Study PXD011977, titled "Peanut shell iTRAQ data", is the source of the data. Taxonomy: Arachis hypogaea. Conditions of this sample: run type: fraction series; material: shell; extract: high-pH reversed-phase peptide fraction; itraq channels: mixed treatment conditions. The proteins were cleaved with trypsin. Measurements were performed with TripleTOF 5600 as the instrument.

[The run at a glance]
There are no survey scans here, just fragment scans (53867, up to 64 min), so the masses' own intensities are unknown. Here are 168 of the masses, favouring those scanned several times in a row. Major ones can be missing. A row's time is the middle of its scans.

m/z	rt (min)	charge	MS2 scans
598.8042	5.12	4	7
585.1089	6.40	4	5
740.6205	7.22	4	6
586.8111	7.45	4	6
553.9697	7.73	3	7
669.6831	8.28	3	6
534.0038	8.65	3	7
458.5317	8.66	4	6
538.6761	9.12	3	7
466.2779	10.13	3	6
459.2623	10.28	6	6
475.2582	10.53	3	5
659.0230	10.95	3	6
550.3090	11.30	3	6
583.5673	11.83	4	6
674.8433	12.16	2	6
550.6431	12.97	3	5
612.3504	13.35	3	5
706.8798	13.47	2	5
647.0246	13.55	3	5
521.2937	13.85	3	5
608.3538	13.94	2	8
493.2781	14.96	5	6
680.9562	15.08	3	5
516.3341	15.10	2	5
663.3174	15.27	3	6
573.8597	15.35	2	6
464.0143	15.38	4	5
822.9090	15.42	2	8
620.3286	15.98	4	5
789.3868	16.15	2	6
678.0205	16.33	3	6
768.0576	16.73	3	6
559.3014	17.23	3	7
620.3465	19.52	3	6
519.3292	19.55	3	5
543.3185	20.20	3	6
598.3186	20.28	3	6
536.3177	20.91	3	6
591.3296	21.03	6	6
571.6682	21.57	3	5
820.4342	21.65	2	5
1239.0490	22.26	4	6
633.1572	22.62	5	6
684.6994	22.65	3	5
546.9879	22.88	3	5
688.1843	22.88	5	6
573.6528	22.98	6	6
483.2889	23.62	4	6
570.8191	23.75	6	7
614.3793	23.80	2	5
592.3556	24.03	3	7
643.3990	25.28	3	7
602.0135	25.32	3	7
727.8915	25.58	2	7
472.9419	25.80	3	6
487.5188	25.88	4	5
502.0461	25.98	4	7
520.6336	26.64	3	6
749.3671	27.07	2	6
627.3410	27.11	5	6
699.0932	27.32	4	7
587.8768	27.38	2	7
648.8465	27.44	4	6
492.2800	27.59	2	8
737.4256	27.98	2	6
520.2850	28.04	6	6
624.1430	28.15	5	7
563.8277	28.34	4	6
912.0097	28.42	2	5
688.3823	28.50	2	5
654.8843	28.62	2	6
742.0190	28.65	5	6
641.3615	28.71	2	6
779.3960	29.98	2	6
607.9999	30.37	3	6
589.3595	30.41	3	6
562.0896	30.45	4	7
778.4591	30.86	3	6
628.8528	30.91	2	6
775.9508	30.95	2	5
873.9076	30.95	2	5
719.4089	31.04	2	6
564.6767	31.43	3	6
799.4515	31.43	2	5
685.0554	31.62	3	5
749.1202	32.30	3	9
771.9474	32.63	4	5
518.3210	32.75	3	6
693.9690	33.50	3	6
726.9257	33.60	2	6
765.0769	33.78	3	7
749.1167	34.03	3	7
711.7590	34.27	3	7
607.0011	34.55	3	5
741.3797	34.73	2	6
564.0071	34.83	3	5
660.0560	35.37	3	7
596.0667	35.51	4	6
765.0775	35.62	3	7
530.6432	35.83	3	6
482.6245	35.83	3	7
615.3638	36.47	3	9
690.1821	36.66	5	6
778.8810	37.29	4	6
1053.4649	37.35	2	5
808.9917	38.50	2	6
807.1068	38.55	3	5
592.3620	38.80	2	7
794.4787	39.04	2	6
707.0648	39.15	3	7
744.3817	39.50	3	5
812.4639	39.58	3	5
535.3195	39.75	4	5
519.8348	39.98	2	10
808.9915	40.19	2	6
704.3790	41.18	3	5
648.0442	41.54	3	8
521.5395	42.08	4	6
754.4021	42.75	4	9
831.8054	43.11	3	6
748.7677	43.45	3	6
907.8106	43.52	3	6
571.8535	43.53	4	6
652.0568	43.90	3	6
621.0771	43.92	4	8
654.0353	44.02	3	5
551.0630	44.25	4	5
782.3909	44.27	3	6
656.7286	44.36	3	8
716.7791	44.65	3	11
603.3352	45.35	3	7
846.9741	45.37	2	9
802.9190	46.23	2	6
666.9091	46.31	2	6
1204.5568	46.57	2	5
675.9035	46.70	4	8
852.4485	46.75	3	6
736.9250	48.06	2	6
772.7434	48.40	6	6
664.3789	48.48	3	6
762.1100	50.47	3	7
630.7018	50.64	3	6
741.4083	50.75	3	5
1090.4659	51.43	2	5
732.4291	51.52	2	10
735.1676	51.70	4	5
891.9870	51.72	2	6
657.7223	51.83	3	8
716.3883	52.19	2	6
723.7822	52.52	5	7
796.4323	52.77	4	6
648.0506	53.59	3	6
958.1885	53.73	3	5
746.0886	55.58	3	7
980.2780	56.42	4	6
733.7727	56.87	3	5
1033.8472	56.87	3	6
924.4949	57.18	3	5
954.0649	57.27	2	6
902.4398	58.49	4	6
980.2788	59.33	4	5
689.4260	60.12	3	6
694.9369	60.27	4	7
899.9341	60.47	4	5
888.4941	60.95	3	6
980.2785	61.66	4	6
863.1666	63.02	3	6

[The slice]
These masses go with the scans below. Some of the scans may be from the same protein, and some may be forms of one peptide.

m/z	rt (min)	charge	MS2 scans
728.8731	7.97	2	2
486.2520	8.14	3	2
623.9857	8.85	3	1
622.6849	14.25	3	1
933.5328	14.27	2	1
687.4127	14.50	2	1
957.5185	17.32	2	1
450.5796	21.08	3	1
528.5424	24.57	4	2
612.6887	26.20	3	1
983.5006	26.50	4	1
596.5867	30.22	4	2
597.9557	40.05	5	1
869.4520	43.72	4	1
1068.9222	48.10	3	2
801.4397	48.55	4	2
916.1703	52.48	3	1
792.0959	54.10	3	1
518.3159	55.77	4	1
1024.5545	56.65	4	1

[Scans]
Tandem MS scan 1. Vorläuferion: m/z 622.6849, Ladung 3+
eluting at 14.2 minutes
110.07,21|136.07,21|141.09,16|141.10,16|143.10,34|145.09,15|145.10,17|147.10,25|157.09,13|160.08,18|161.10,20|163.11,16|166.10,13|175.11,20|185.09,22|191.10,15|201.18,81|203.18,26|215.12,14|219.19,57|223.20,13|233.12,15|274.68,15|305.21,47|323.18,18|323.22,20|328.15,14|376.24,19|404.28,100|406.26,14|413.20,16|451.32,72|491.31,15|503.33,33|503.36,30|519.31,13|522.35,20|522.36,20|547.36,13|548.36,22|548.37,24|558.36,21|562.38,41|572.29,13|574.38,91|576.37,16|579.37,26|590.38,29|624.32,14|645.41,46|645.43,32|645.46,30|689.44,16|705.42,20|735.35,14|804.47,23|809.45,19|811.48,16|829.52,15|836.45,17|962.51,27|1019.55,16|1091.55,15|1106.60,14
Putative IDs:
1) (+304.21)-VVAAPSIDDDGAK(+304.21), probability 0.99
Labelled peaks: 404.28 is b1; 451.32 is y1; 522.36 is y2; 574.38 is b3; 579.37 is y3; 645.43 is b4; 829.52 is b6; 1019.55 is y7-H2O

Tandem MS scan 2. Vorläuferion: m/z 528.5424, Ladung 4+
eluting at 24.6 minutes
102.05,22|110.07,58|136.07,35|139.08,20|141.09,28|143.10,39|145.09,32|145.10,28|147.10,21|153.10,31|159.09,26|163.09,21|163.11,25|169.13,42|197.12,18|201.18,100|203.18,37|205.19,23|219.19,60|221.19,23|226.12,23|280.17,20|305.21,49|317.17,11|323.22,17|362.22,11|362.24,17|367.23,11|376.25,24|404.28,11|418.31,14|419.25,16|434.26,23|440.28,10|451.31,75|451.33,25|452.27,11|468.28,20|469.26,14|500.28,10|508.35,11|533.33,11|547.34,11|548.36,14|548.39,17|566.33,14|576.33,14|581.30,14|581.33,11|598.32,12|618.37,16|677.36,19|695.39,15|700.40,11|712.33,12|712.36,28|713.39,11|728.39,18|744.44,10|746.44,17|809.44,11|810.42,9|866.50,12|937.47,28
Putative IDs:
1) (+304.21)-YEDPQPVLGLEDK(+304.21), probability 0.90
Labelled peaks: 136.07 is imm(Y); 440.28 is a1; 468.28 is b1; 677.36 is y3-H2O; 695.39 is y3; 700.40 is y10++; 712.36 is b3; 937.47 is b5

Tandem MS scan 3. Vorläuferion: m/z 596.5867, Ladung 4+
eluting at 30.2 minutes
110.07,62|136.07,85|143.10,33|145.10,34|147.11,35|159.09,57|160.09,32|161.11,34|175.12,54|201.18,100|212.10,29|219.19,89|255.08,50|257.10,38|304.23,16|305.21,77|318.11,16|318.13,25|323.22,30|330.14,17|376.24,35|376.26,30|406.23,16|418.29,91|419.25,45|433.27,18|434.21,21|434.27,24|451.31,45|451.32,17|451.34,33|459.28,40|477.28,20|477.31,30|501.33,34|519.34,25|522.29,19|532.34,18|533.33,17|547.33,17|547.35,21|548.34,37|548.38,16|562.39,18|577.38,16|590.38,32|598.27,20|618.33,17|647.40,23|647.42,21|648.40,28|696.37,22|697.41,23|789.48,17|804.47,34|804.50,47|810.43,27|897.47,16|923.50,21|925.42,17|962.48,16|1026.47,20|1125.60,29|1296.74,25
Putative IDs:
1) (+304.21)-ATIVDWPGLGYSDRPK(+304.21), probability 0.55
Labelled peaks: 451.31 is y1; 548.38 is y2; 562.39 is a3; 590.38 is b3; 804.47 is b5; 897.47 is y13++; 1296.74 is y9

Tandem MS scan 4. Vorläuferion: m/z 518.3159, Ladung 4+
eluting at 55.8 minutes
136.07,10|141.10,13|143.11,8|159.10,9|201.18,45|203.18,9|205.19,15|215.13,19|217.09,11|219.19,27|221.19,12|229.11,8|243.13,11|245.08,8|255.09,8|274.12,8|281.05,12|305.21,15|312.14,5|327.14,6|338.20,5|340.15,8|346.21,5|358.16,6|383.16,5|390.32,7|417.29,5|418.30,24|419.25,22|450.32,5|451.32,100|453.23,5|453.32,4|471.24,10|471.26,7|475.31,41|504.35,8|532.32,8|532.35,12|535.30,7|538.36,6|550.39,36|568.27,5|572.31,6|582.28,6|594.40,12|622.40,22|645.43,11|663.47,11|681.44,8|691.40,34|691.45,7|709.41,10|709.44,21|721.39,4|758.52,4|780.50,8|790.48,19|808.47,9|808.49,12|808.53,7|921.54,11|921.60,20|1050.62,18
Putative IDs:
1) (+304.21)-LGFSVLELDELVK(+304.21), probability 0.99
Labelled peaks: 305.21 is cleaved tag; 418.30 is b1; 451.32 is y1; 475.31 is b2; 550.39 is y2; 594.40 is a3; 622.40 is b3; 663.47 is y3; 691.40 is b4-H2O; 709.41 is b4; 790.48 is b5-H2O; 808.49 is b5; 1050.62 is b7

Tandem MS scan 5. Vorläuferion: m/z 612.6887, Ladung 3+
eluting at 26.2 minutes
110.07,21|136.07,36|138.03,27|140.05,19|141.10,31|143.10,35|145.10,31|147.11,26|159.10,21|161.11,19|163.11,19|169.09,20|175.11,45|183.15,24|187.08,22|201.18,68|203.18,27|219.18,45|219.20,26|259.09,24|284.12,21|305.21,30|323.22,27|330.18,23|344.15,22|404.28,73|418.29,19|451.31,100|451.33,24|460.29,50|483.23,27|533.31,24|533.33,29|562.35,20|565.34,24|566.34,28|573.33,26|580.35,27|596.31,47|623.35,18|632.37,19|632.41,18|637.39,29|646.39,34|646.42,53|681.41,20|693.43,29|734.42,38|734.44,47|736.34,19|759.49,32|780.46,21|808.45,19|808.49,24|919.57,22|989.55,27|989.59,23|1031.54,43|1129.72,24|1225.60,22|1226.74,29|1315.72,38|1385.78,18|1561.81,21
Putative IDs:
1) (+304.21)-VEIIN(+0.98)DLPADK(+304.21), probability 0.95
Labelled peaks: 404.28 is b1; 451.31 is y1; 533.33 is b2; 566.34 is y2; 637.39 is y3; 734.44 is y4; 759.49 is b4; 989.55 is b6; 1385.78 is b10

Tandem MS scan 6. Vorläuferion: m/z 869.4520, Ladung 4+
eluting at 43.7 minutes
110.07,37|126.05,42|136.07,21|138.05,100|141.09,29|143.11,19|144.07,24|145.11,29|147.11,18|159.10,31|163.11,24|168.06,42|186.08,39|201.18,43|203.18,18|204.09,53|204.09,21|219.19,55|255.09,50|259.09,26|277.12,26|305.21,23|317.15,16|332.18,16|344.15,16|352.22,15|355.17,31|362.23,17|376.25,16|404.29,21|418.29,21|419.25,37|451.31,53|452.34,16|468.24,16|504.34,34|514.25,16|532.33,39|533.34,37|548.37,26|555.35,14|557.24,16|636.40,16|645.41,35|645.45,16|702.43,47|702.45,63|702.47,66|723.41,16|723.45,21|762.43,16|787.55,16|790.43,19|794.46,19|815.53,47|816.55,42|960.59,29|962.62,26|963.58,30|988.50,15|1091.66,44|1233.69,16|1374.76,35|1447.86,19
Putative IDs: no peptide assigned

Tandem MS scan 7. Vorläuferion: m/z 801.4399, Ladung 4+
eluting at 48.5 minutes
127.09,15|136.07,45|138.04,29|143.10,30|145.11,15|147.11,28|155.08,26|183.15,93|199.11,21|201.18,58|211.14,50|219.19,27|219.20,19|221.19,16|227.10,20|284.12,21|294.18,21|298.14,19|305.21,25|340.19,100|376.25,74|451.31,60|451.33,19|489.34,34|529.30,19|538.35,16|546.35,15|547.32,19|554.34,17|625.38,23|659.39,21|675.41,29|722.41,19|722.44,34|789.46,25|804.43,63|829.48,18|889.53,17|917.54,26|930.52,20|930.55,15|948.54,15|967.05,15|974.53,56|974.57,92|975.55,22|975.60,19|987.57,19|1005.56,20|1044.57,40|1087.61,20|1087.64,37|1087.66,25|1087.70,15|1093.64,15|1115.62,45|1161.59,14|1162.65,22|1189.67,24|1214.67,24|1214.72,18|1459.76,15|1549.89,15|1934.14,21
Putative IDs:
1) (+304.21)-HSPTLFGAVVMIDDPLTVGPEPSSK(+304.21), probability 0.90
Labelled peaks: 451.31 is y1; 529.30 is b2; 538.35 is y2; 625.38 is y3; 722.44 is y4; 930.52 is y6-H2O; 948.54 is y6; 987.57 is b6; 1005.56 is y7; 1044.57 is b7; 1087.61 is y8-NH3; 1115.62 is b8; 1214.67 is b9

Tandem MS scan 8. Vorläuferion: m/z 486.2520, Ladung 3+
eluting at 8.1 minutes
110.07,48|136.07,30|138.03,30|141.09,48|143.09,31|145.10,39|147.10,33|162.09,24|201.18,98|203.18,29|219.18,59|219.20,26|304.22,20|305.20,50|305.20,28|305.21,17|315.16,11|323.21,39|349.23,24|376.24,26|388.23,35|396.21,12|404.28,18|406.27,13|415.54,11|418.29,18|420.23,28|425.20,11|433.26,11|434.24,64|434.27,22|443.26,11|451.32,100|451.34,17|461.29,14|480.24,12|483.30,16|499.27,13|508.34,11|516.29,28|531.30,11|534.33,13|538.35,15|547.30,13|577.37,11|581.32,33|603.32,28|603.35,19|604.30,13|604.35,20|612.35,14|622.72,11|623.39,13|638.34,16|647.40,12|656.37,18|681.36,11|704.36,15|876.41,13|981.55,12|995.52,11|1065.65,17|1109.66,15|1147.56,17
Putative IDs:
1) (+304.21)-EFGN(+0.98)TSQVNR, probability 0.70
Labelled peaks: 388.23 is y3; 480.24 is precursor-H2O+++; 516.29 is y4; 581.32 is b2; 603.32 is y5; 638.34 is b3; 704.36 is y6; 876.41 is y8

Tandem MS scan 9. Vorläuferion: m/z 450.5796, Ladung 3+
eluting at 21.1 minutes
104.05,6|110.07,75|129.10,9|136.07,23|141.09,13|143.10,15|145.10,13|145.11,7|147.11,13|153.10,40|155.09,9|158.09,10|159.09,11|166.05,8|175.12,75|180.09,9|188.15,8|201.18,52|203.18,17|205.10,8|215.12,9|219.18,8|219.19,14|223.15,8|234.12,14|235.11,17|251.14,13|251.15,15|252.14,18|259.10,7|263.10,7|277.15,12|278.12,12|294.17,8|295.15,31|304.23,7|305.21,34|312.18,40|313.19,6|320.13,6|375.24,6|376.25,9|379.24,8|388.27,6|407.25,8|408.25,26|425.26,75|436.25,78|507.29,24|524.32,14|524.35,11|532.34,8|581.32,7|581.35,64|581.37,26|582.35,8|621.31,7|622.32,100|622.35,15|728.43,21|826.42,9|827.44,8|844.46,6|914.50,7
Putative IDs:
1) (+304.21)-MADFGVLHR, probability 0.99
Labelled peaks: 175.12 is y1; 205.10 is internal FG; 235.11 is internal DF-CO; 263.10 is internal DF; 294.17 is y2-H2O; 295.15 is y2-NH3; 305.21 is cleaved tag; 312.18 is y2; 320.13 is internal DFG; 407.25 is y3-H2O; 425.26 is y3; 436.25 is b1; 507.29 is b2; 524.32 is y4; 581.35 is y5; 622.32 is b3; 728.43 is y6; 826.42 is b5; 914.50 is y8

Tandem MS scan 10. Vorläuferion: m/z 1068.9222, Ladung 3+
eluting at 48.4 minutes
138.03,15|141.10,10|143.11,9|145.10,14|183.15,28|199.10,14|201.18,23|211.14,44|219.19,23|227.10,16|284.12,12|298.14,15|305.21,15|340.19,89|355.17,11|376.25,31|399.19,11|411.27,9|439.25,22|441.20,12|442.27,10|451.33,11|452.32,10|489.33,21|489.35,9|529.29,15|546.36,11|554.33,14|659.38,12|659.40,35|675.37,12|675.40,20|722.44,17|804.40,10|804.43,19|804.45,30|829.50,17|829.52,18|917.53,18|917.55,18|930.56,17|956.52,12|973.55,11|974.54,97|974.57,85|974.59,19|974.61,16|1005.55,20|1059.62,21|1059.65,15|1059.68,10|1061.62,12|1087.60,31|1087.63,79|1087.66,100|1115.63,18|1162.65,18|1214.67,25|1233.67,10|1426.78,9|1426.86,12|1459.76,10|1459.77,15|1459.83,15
Putative IDs:
1) (+304.21)-HSPTLFGAVVMIDDPLTVGPEPSSK(+304.21) with an M+2 precursor, probability 0.45
Labelled peaks: 305.21 is cleaved tag; 442.27 is b1; 451.33 is y1; 529.29 is b2; 722.44 is y4; 1005.55 is y7; 1087.60 is y8-NH3; 1087.63 is a8; 1115.63 is b8; 1214.67 is b9; 1426.78 is b11-H2O

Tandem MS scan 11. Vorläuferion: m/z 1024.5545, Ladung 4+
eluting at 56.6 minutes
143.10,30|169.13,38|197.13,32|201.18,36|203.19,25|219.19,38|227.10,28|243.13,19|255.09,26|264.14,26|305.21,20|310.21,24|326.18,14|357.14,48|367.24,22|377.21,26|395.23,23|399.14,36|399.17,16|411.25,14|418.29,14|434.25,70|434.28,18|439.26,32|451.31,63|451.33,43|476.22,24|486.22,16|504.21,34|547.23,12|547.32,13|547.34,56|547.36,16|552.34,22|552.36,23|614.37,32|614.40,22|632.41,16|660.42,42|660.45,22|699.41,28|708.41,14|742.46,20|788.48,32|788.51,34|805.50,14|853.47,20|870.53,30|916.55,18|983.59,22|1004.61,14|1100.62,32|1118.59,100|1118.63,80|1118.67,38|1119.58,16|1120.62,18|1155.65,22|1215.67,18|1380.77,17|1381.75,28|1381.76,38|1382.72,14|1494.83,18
Putative IDs:
1) (+304.21)-EILQQSDPPSIPVLELFPSGDFPEGDIQQYK(+304.21), probability 0.90
Labelled peaks: 395.23 is internal PPSI; 434.25 is b1; 451.31 is y1; 547.34 is b2; 552.34 is internal PVLEL; 614.37 is y2; 660.42 is b3; 788.48 is b4; 853.47 is y4-NH3; 916.55 is b5; 983.59 is y5; 1118.59 is b7; 1155.65 is y7; 1215.67 is b8; 1381.75 is y9; 1382.72 is b10-NH3; 1494.83 is b11-H2O

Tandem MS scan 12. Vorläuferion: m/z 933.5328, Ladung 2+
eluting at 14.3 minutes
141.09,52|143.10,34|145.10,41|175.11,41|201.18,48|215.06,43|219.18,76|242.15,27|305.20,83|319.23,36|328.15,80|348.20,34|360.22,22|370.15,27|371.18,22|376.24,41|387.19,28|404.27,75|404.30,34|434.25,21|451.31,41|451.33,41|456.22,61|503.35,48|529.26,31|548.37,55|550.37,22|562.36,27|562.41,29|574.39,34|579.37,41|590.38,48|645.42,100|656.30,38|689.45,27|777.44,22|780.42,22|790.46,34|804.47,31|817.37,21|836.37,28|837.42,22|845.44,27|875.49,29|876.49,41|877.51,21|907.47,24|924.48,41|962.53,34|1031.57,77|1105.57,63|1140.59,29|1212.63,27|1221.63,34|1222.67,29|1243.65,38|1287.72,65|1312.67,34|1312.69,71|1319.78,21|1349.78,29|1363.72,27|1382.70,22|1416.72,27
Same neutral mass as scan 1, in a different charge state and at about the same time. Shared peaks include scan 1's b3, b4, y1 and y3.
Putative IDs:
1) (+304.21)-VVAAPSIDDDGAK(+304.21), probability 0.98
Labelled peaks: 451.31 is y1; 503.35 is b2; 562.36 is y3-NH3; 574.39 is b3; 579.37 is y3; 645.42 is b4; 924.48 is y6; 1221.63 is y9; 1363.72 is y11

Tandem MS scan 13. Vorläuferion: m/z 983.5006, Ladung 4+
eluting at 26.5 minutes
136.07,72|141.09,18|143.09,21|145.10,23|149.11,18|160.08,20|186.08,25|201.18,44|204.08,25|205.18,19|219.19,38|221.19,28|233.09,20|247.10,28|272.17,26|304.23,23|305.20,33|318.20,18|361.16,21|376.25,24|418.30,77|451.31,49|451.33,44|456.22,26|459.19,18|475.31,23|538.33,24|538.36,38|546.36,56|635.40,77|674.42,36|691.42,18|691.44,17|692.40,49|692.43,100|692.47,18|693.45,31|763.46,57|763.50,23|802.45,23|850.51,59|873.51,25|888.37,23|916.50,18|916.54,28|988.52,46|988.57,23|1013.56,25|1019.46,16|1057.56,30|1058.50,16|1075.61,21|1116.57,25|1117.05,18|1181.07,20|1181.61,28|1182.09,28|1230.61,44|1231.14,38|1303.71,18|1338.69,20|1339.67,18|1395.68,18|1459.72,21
Putative IDs:
1) (+304.21)-LQQQADSVEGTVIDRDGDEVTDGGQYSAGPSK(+304.21), probability 0.90
Labelled peaks: 418.30 is b1; 456.22 is internal QQQA; 546.36 is b2; 635.40 is y3; 674.42 is b3; 692.43 is y4; 763.46 is y5; 850.51 is y6; 873.51 is b5; 988.52 is b6; 1013.56 is y7; 1057.56 is b7-H2O; 1116.57 is b18++; 1181.07 is b19++; 1181.61 is y9-NH3; 1230.61 is b20++; 1395.68 is b24++; 1459.72 is b25++

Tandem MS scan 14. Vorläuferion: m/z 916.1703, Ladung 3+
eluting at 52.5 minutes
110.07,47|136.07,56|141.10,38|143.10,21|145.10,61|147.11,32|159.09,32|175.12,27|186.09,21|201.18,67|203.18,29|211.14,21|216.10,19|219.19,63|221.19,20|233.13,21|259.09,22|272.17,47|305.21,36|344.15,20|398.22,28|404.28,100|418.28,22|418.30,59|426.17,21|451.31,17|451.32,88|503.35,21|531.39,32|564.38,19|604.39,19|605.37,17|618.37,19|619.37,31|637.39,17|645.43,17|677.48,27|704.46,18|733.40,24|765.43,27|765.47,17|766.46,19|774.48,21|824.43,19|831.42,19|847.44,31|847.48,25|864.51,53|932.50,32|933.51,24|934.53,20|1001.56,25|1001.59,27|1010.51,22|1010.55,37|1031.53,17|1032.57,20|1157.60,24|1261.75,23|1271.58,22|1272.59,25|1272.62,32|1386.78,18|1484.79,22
Putative IDs:
1) (+304.21)-VVDDNYFDLVFLHVGAGEK(+304.21) with an M+1 precursor, probability 0.99
Labelled peaks: 110.07 is imm(H); 136.07 is imm(Y); 186.09 is internal GAG; 404.28 is b1; 451.32 is y1; 503.35 is b2; 618.37 is b3; 619.37 is y3-H2O; 637.39 is y3; 733.40 is b4; 765.43 is y5; 847.44 is b5; 847.48 is y6-NH3; 864.51 is y6; 932.50 is b13-H2O++; 1001.56 is y7; 1010.51 is b6; 1157.60 is b7; 1272.59 is b8; 1484.79 is b10

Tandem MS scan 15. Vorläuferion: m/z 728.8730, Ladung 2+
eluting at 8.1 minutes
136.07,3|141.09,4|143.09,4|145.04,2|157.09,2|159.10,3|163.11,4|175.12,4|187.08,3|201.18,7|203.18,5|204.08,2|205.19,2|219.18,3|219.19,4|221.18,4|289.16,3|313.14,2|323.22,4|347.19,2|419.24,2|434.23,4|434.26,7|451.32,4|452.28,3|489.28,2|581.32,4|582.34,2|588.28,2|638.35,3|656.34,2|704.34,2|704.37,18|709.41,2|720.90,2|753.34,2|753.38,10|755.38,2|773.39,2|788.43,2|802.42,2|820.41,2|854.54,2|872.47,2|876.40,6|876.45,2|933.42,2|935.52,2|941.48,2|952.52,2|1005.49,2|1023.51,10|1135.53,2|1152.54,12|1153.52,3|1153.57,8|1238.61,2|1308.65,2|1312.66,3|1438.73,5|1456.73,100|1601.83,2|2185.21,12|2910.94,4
Putative IDs:
1) (+304.21)-EFGN(+0.98)TSQVNR, probability 0.99
Labelled peaks: 175.12 is y1; 289.16 is y2; 434.26 is b1; 581.32 is b2; 638.35 is b3; 704.37 is y6; 753.38 is b4; 876.40 is y8; 1005.49 is y9-H2O; 1456.73 is precursor

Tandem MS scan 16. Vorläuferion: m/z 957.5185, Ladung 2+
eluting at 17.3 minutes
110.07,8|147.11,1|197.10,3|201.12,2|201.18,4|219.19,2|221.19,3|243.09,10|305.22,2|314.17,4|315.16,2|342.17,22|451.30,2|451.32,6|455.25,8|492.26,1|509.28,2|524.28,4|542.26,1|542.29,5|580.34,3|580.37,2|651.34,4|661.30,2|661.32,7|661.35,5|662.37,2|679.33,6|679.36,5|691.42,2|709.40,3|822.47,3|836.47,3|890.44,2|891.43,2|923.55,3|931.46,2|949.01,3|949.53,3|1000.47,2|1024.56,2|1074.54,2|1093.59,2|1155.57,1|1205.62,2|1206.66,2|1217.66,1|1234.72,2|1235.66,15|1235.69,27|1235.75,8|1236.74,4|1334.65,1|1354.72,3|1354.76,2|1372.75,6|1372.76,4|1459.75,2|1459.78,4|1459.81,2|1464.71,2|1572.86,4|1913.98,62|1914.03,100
Putative IDs:
1) (+42.01)-AEVISHPNTTLEEK(+304.21), probability 0.99
Labelled peaks: 305.22 is cleaved tag; 314.17 is a3; 342.17 is b3; 451.32 is y1; 455.25 is b4; 524.28 is b5-H2O; 542.29 is b5; 580.37 is y2; 661.32 is b6-H2O; 679.33 is b6; 709.40 is y3; 822.47 is y4; 836.47 is y12++; 890.44 is b8; 923.55 is y5; 949.01 is precursor-NH3++; 1024.56 is y6; 1074.54 is b10-H2O; 1205.62 is b11; 1217.66 is y8-H2O; 1235.69 is y8; 1334.65 is b12; 1354.72 is y9-H2O; 1372.75 is y9; 1459.78 is y10; 1572.86 is y11; 1914.03 is precursor

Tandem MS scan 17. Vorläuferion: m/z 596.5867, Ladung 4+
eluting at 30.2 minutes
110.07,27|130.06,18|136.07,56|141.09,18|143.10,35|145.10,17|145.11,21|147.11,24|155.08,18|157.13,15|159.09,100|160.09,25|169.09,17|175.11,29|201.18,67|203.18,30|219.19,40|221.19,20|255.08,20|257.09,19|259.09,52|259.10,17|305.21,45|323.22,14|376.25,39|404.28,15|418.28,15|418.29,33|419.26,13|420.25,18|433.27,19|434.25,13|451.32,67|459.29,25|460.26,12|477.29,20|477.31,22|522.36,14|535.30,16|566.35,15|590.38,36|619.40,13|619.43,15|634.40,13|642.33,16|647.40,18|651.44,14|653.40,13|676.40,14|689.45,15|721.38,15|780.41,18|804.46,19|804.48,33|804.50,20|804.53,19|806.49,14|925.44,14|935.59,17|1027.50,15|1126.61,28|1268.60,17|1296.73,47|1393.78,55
Putative IDs:
1) (+304.21)-ATIVDWPGLGYSDRPK(+304.21), probability 0.99
Labelled peaks: 159.09 is imm(W); 376.25 is b1; 451.32 is y1; 459.29 is b2-H2O; 477.29 is b2; 535.30 is y6++; 590.38 is b3; 689.45 is b4; 804.48 is b5; 1126.61 is y7; 1296.73 is y9; 1393.78 is y10

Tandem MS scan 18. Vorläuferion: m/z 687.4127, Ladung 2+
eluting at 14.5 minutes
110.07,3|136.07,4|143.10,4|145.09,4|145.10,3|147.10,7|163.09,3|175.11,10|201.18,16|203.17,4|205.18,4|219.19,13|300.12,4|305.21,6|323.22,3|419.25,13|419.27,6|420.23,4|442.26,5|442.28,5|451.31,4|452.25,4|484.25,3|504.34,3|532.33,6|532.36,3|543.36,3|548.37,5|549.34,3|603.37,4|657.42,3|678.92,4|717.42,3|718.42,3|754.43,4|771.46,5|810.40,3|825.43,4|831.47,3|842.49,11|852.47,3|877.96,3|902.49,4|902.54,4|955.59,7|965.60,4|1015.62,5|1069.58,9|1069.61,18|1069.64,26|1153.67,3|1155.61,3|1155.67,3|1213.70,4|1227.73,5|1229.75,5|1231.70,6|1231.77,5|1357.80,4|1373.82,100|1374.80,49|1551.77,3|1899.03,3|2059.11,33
Putative IDs:
1) (+304.21)-NLANNALIAR, probability 0.70
Labelled peaks: 305.21 is cleaved tag; 504.34 is a2; 532.33 is b2; 543.36 is y5; 603.37 is b3; 717.42 is b4; 754.43 is y7-NH3; 771.46 is y7; 831.47 is b5; 842.49 is y8; 902.49 is b6; 1373.82 is precursor

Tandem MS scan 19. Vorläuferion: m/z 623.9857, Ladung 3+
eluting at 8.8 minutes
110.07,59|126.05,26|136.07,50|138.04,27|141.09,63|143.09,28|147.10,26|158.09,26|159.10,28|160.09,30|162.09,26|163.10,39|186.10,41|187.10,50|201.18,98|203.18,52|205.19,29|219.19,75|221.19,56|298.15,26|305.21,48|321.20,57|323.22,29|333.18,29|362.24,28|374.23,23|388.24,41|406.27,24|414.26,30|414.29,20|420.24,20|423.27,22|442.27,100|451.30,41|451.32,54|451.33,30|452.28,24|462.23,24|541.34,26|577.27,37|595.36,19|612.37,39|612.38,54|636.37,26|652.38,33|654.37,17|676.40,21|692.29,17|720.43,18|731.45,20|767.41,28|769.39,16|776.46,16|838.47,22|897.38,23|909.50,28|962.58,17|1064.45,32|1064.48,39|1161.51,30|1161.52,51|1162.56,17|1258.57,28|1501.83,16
Putative IDs:
1) (+304.21)-HVAPPPAGFDDEASR, probability 0.99
Labelled peaks: 158.09 is y1-NH3; 333.18 is y3; 442.27 is b1; 462.23 is y4; 541.34 is b2; 577.27 is y5; 612.38 is b3; 692.29 is y6; 769.39 is b12++; 1064.45 is y10; 1161.52 is y11; 1258.57 is y12

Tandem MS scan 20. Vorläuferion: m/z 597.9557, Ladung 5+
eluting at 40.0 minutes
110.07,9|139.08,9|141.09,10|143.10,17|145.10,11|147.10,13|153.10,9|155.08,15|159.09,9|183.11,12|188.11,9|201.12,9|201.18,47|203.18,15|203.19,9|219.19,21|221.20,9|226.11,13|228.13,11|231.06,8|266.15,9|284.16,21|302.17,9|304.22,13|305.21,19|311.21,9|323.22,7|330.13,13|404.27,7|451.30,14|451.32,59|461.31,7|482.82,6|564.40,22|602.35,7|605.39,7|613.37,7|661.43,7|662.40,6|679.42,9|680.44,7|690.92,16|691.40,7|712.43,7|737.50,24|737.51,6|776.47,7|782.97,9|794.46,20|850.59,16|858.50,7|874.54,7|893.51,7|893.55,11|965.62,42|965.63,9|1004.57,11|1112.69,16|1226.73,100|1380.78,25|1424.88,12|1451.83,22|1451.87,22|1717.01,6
Putative IDs:
1) (+304.21)-K(+304.21)LDFNPGAISTIVQVN(+0.98)DLK(+304.21), probability 0.90
Labelled peaks: 302.17 is internal IST; 330.13 is internal VN(+0.98)D; 451.32 is y1; 564.40 is y2; 661.43 is y3-H2O; 662.40 is b6++; 679.42 is y3; 690.92 is b7++; 737.51 is b1; 782.97 is b9++; 794.46 is y4; 850.59 is b2; 893.51 is y5; 965.63 is b3; 1004.57 is y6-NH3; 1112.69 is b4; 1226.73 is b5; 1380.78 is b7; 1451.83 is b8

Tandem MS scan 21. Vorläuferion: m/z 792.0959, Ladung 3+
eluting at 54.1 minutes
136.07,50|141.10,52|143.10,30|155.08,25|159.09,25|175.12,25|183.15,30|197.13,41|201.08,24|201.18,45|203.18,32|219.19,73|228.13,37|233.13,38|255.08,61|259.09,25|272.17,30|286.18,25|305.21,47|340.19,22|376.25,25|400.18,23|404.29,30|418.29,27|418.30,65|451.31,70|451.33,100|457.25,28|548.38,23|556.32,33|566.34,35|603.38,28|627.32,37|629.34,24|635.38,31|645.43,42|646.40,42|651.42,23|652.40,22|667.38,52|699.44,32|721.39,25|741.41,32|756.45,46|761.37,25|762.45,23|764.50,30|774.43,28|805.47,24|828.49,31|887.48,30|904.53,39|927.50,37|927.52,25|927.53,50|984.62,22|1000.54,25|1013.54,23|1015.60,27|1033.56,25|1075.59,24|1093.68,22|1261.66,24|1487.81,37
Putative IDs: no confident match

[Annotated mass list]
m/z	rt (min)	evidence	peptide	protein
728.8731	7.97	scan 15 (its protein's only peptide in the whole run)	(+304.21)-EFGN(+0.98)TSQVNR	MI domain-containing protein (A0A445EN38) (rests on one peptide)
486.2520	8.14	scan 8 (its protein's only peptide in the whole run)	(+304.21)-EFGN(+0.98)TSQVNR (uncertain)	MI domain-containing protein (A0A445EN38), if the peptide is right (rests on one peptide)
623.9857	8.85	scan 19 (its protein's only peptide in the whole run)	(+304.21)-HVAPPPAGFDDEASR	C3H1-type domain-containing protein (A0A445DLT5) (rests on one peptide)
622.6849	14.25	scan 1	(+304.21)-VVAAPSIDDDGAK(+304.21)	Patellin-3 (A0A445DT01)
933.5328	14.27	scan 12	(+304.21)-VVAAPSIDDDGAK(+304.21)	Patellin-3 (A0A445DT01)
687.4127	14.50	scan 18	(+304.21)-NLANNALIAR (uncertain)	threonine--tRNA ligase (A0A444Z6Q5), if the peptide is right
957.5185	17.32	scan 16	(+42.01)-AEVISHPNTTLEEK(+304.21)	Methionine aminopeptidase 2 (A0A445DKW0)
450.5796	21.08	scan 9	(+304.21)-MADFGVLHR	threonine--tRNA ligase (A0A444Z6Q5)
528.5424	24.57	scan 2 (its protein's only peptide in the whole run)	(+304.21)-YEDPQPVLGLEDK(+304.21)	PWWP domain-containing protein (A0A444YZ68) (rests on one peptide)
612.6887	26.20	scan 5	(+304.21)-VEIIN(+0.98)DLPADK(+304.21)	threonine--tRNA ligase (A0A444Z6Q5)
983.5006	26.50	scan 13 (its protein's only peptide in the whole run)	(+304.21)-LQQQADSVEGTVIDRDGDEVTDGGQYSAGPSK(+304.21)	Uncharacterized protein (A0A445DLL9) (rests on one peptide)
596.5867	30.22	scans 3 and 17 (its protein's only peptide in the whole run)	(+304.21)-ATIVDWPGLGYSDRPK(+304.21)	AB hydrolase-1 domain-containing protein (A0A445AZS7) (rests on one peptide)
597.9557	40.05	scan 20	(+304.21)-K(+304.21)LDFNPGAISTIVQVN(+0.98)DLK(+304.21)	Patellin-3 (A0A445DT01)
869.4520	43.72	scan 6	no label	-
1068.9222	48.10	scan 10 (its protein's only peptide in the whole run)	(+304.21)-HSPTLFGAVVMIDDPLTVGPEPSSK(+304.21) with an M+2 precursor (only a guess)	Dirigent protein (A0A445CL08), if the peptide is right (rests on one peptide)
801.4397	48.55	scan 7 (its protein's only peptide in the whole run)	(+304.21)-HSPTLFGAVVMIDDPLTVGPEPSSK(+304.21)	Dirigent protein (A0A445CL08) (rests on one peptide)
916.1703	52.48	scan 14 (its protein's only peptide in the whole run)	(+304.21)-VVDDNYFDLVFLHVGAGEK(+304.21) with an M+1 precursor	Uncharacterized protein (A0A444YVR5) (rests on one peptide)
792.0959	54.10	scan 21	no label	-
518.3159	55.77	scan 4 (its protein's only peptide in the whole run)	(+304.21)-LGFSVLELDELVK(+304.21)	Uncharacterized protein (A0A444YVR5) (rests on one peptide)
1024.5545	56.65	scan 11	(+304.21)-EILQQSDPPSIPVLELFPSGDFPEGDIQQYK(+304.21)	Methionine aminopeptidase 2 (A0A445DKW0)

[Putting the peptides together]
- Scans 1, 12 and 20: 2 peptides of Patellin-3 (Ahy_A03g012295, A0A445DT01). These scans cover residues 139-151 and 310-328 of its 532 residues.
- Scans 4 and 14: 2 peptides of Uncharacterized protein (Ahy_B06g085832, A0A444YVR5). These scans cover residues 110-122 and 145-163 of its 311 residues.
- Scans 5 and 9: 2 peptides of threonine--tRNA ligase (Ahy_B05g078269, A0A444Z6Q5). These scans cover residues 234-244 and 431-439 of its 712 residues. Scan 18 may belong here too.
- Scans 11 and 16: 2 peptides of Methionine aminopeptidase 2 (Ahy_A04g021584, A0A445DKW0). These scans cover residues 2-15 and 59-89 of its 424 residues.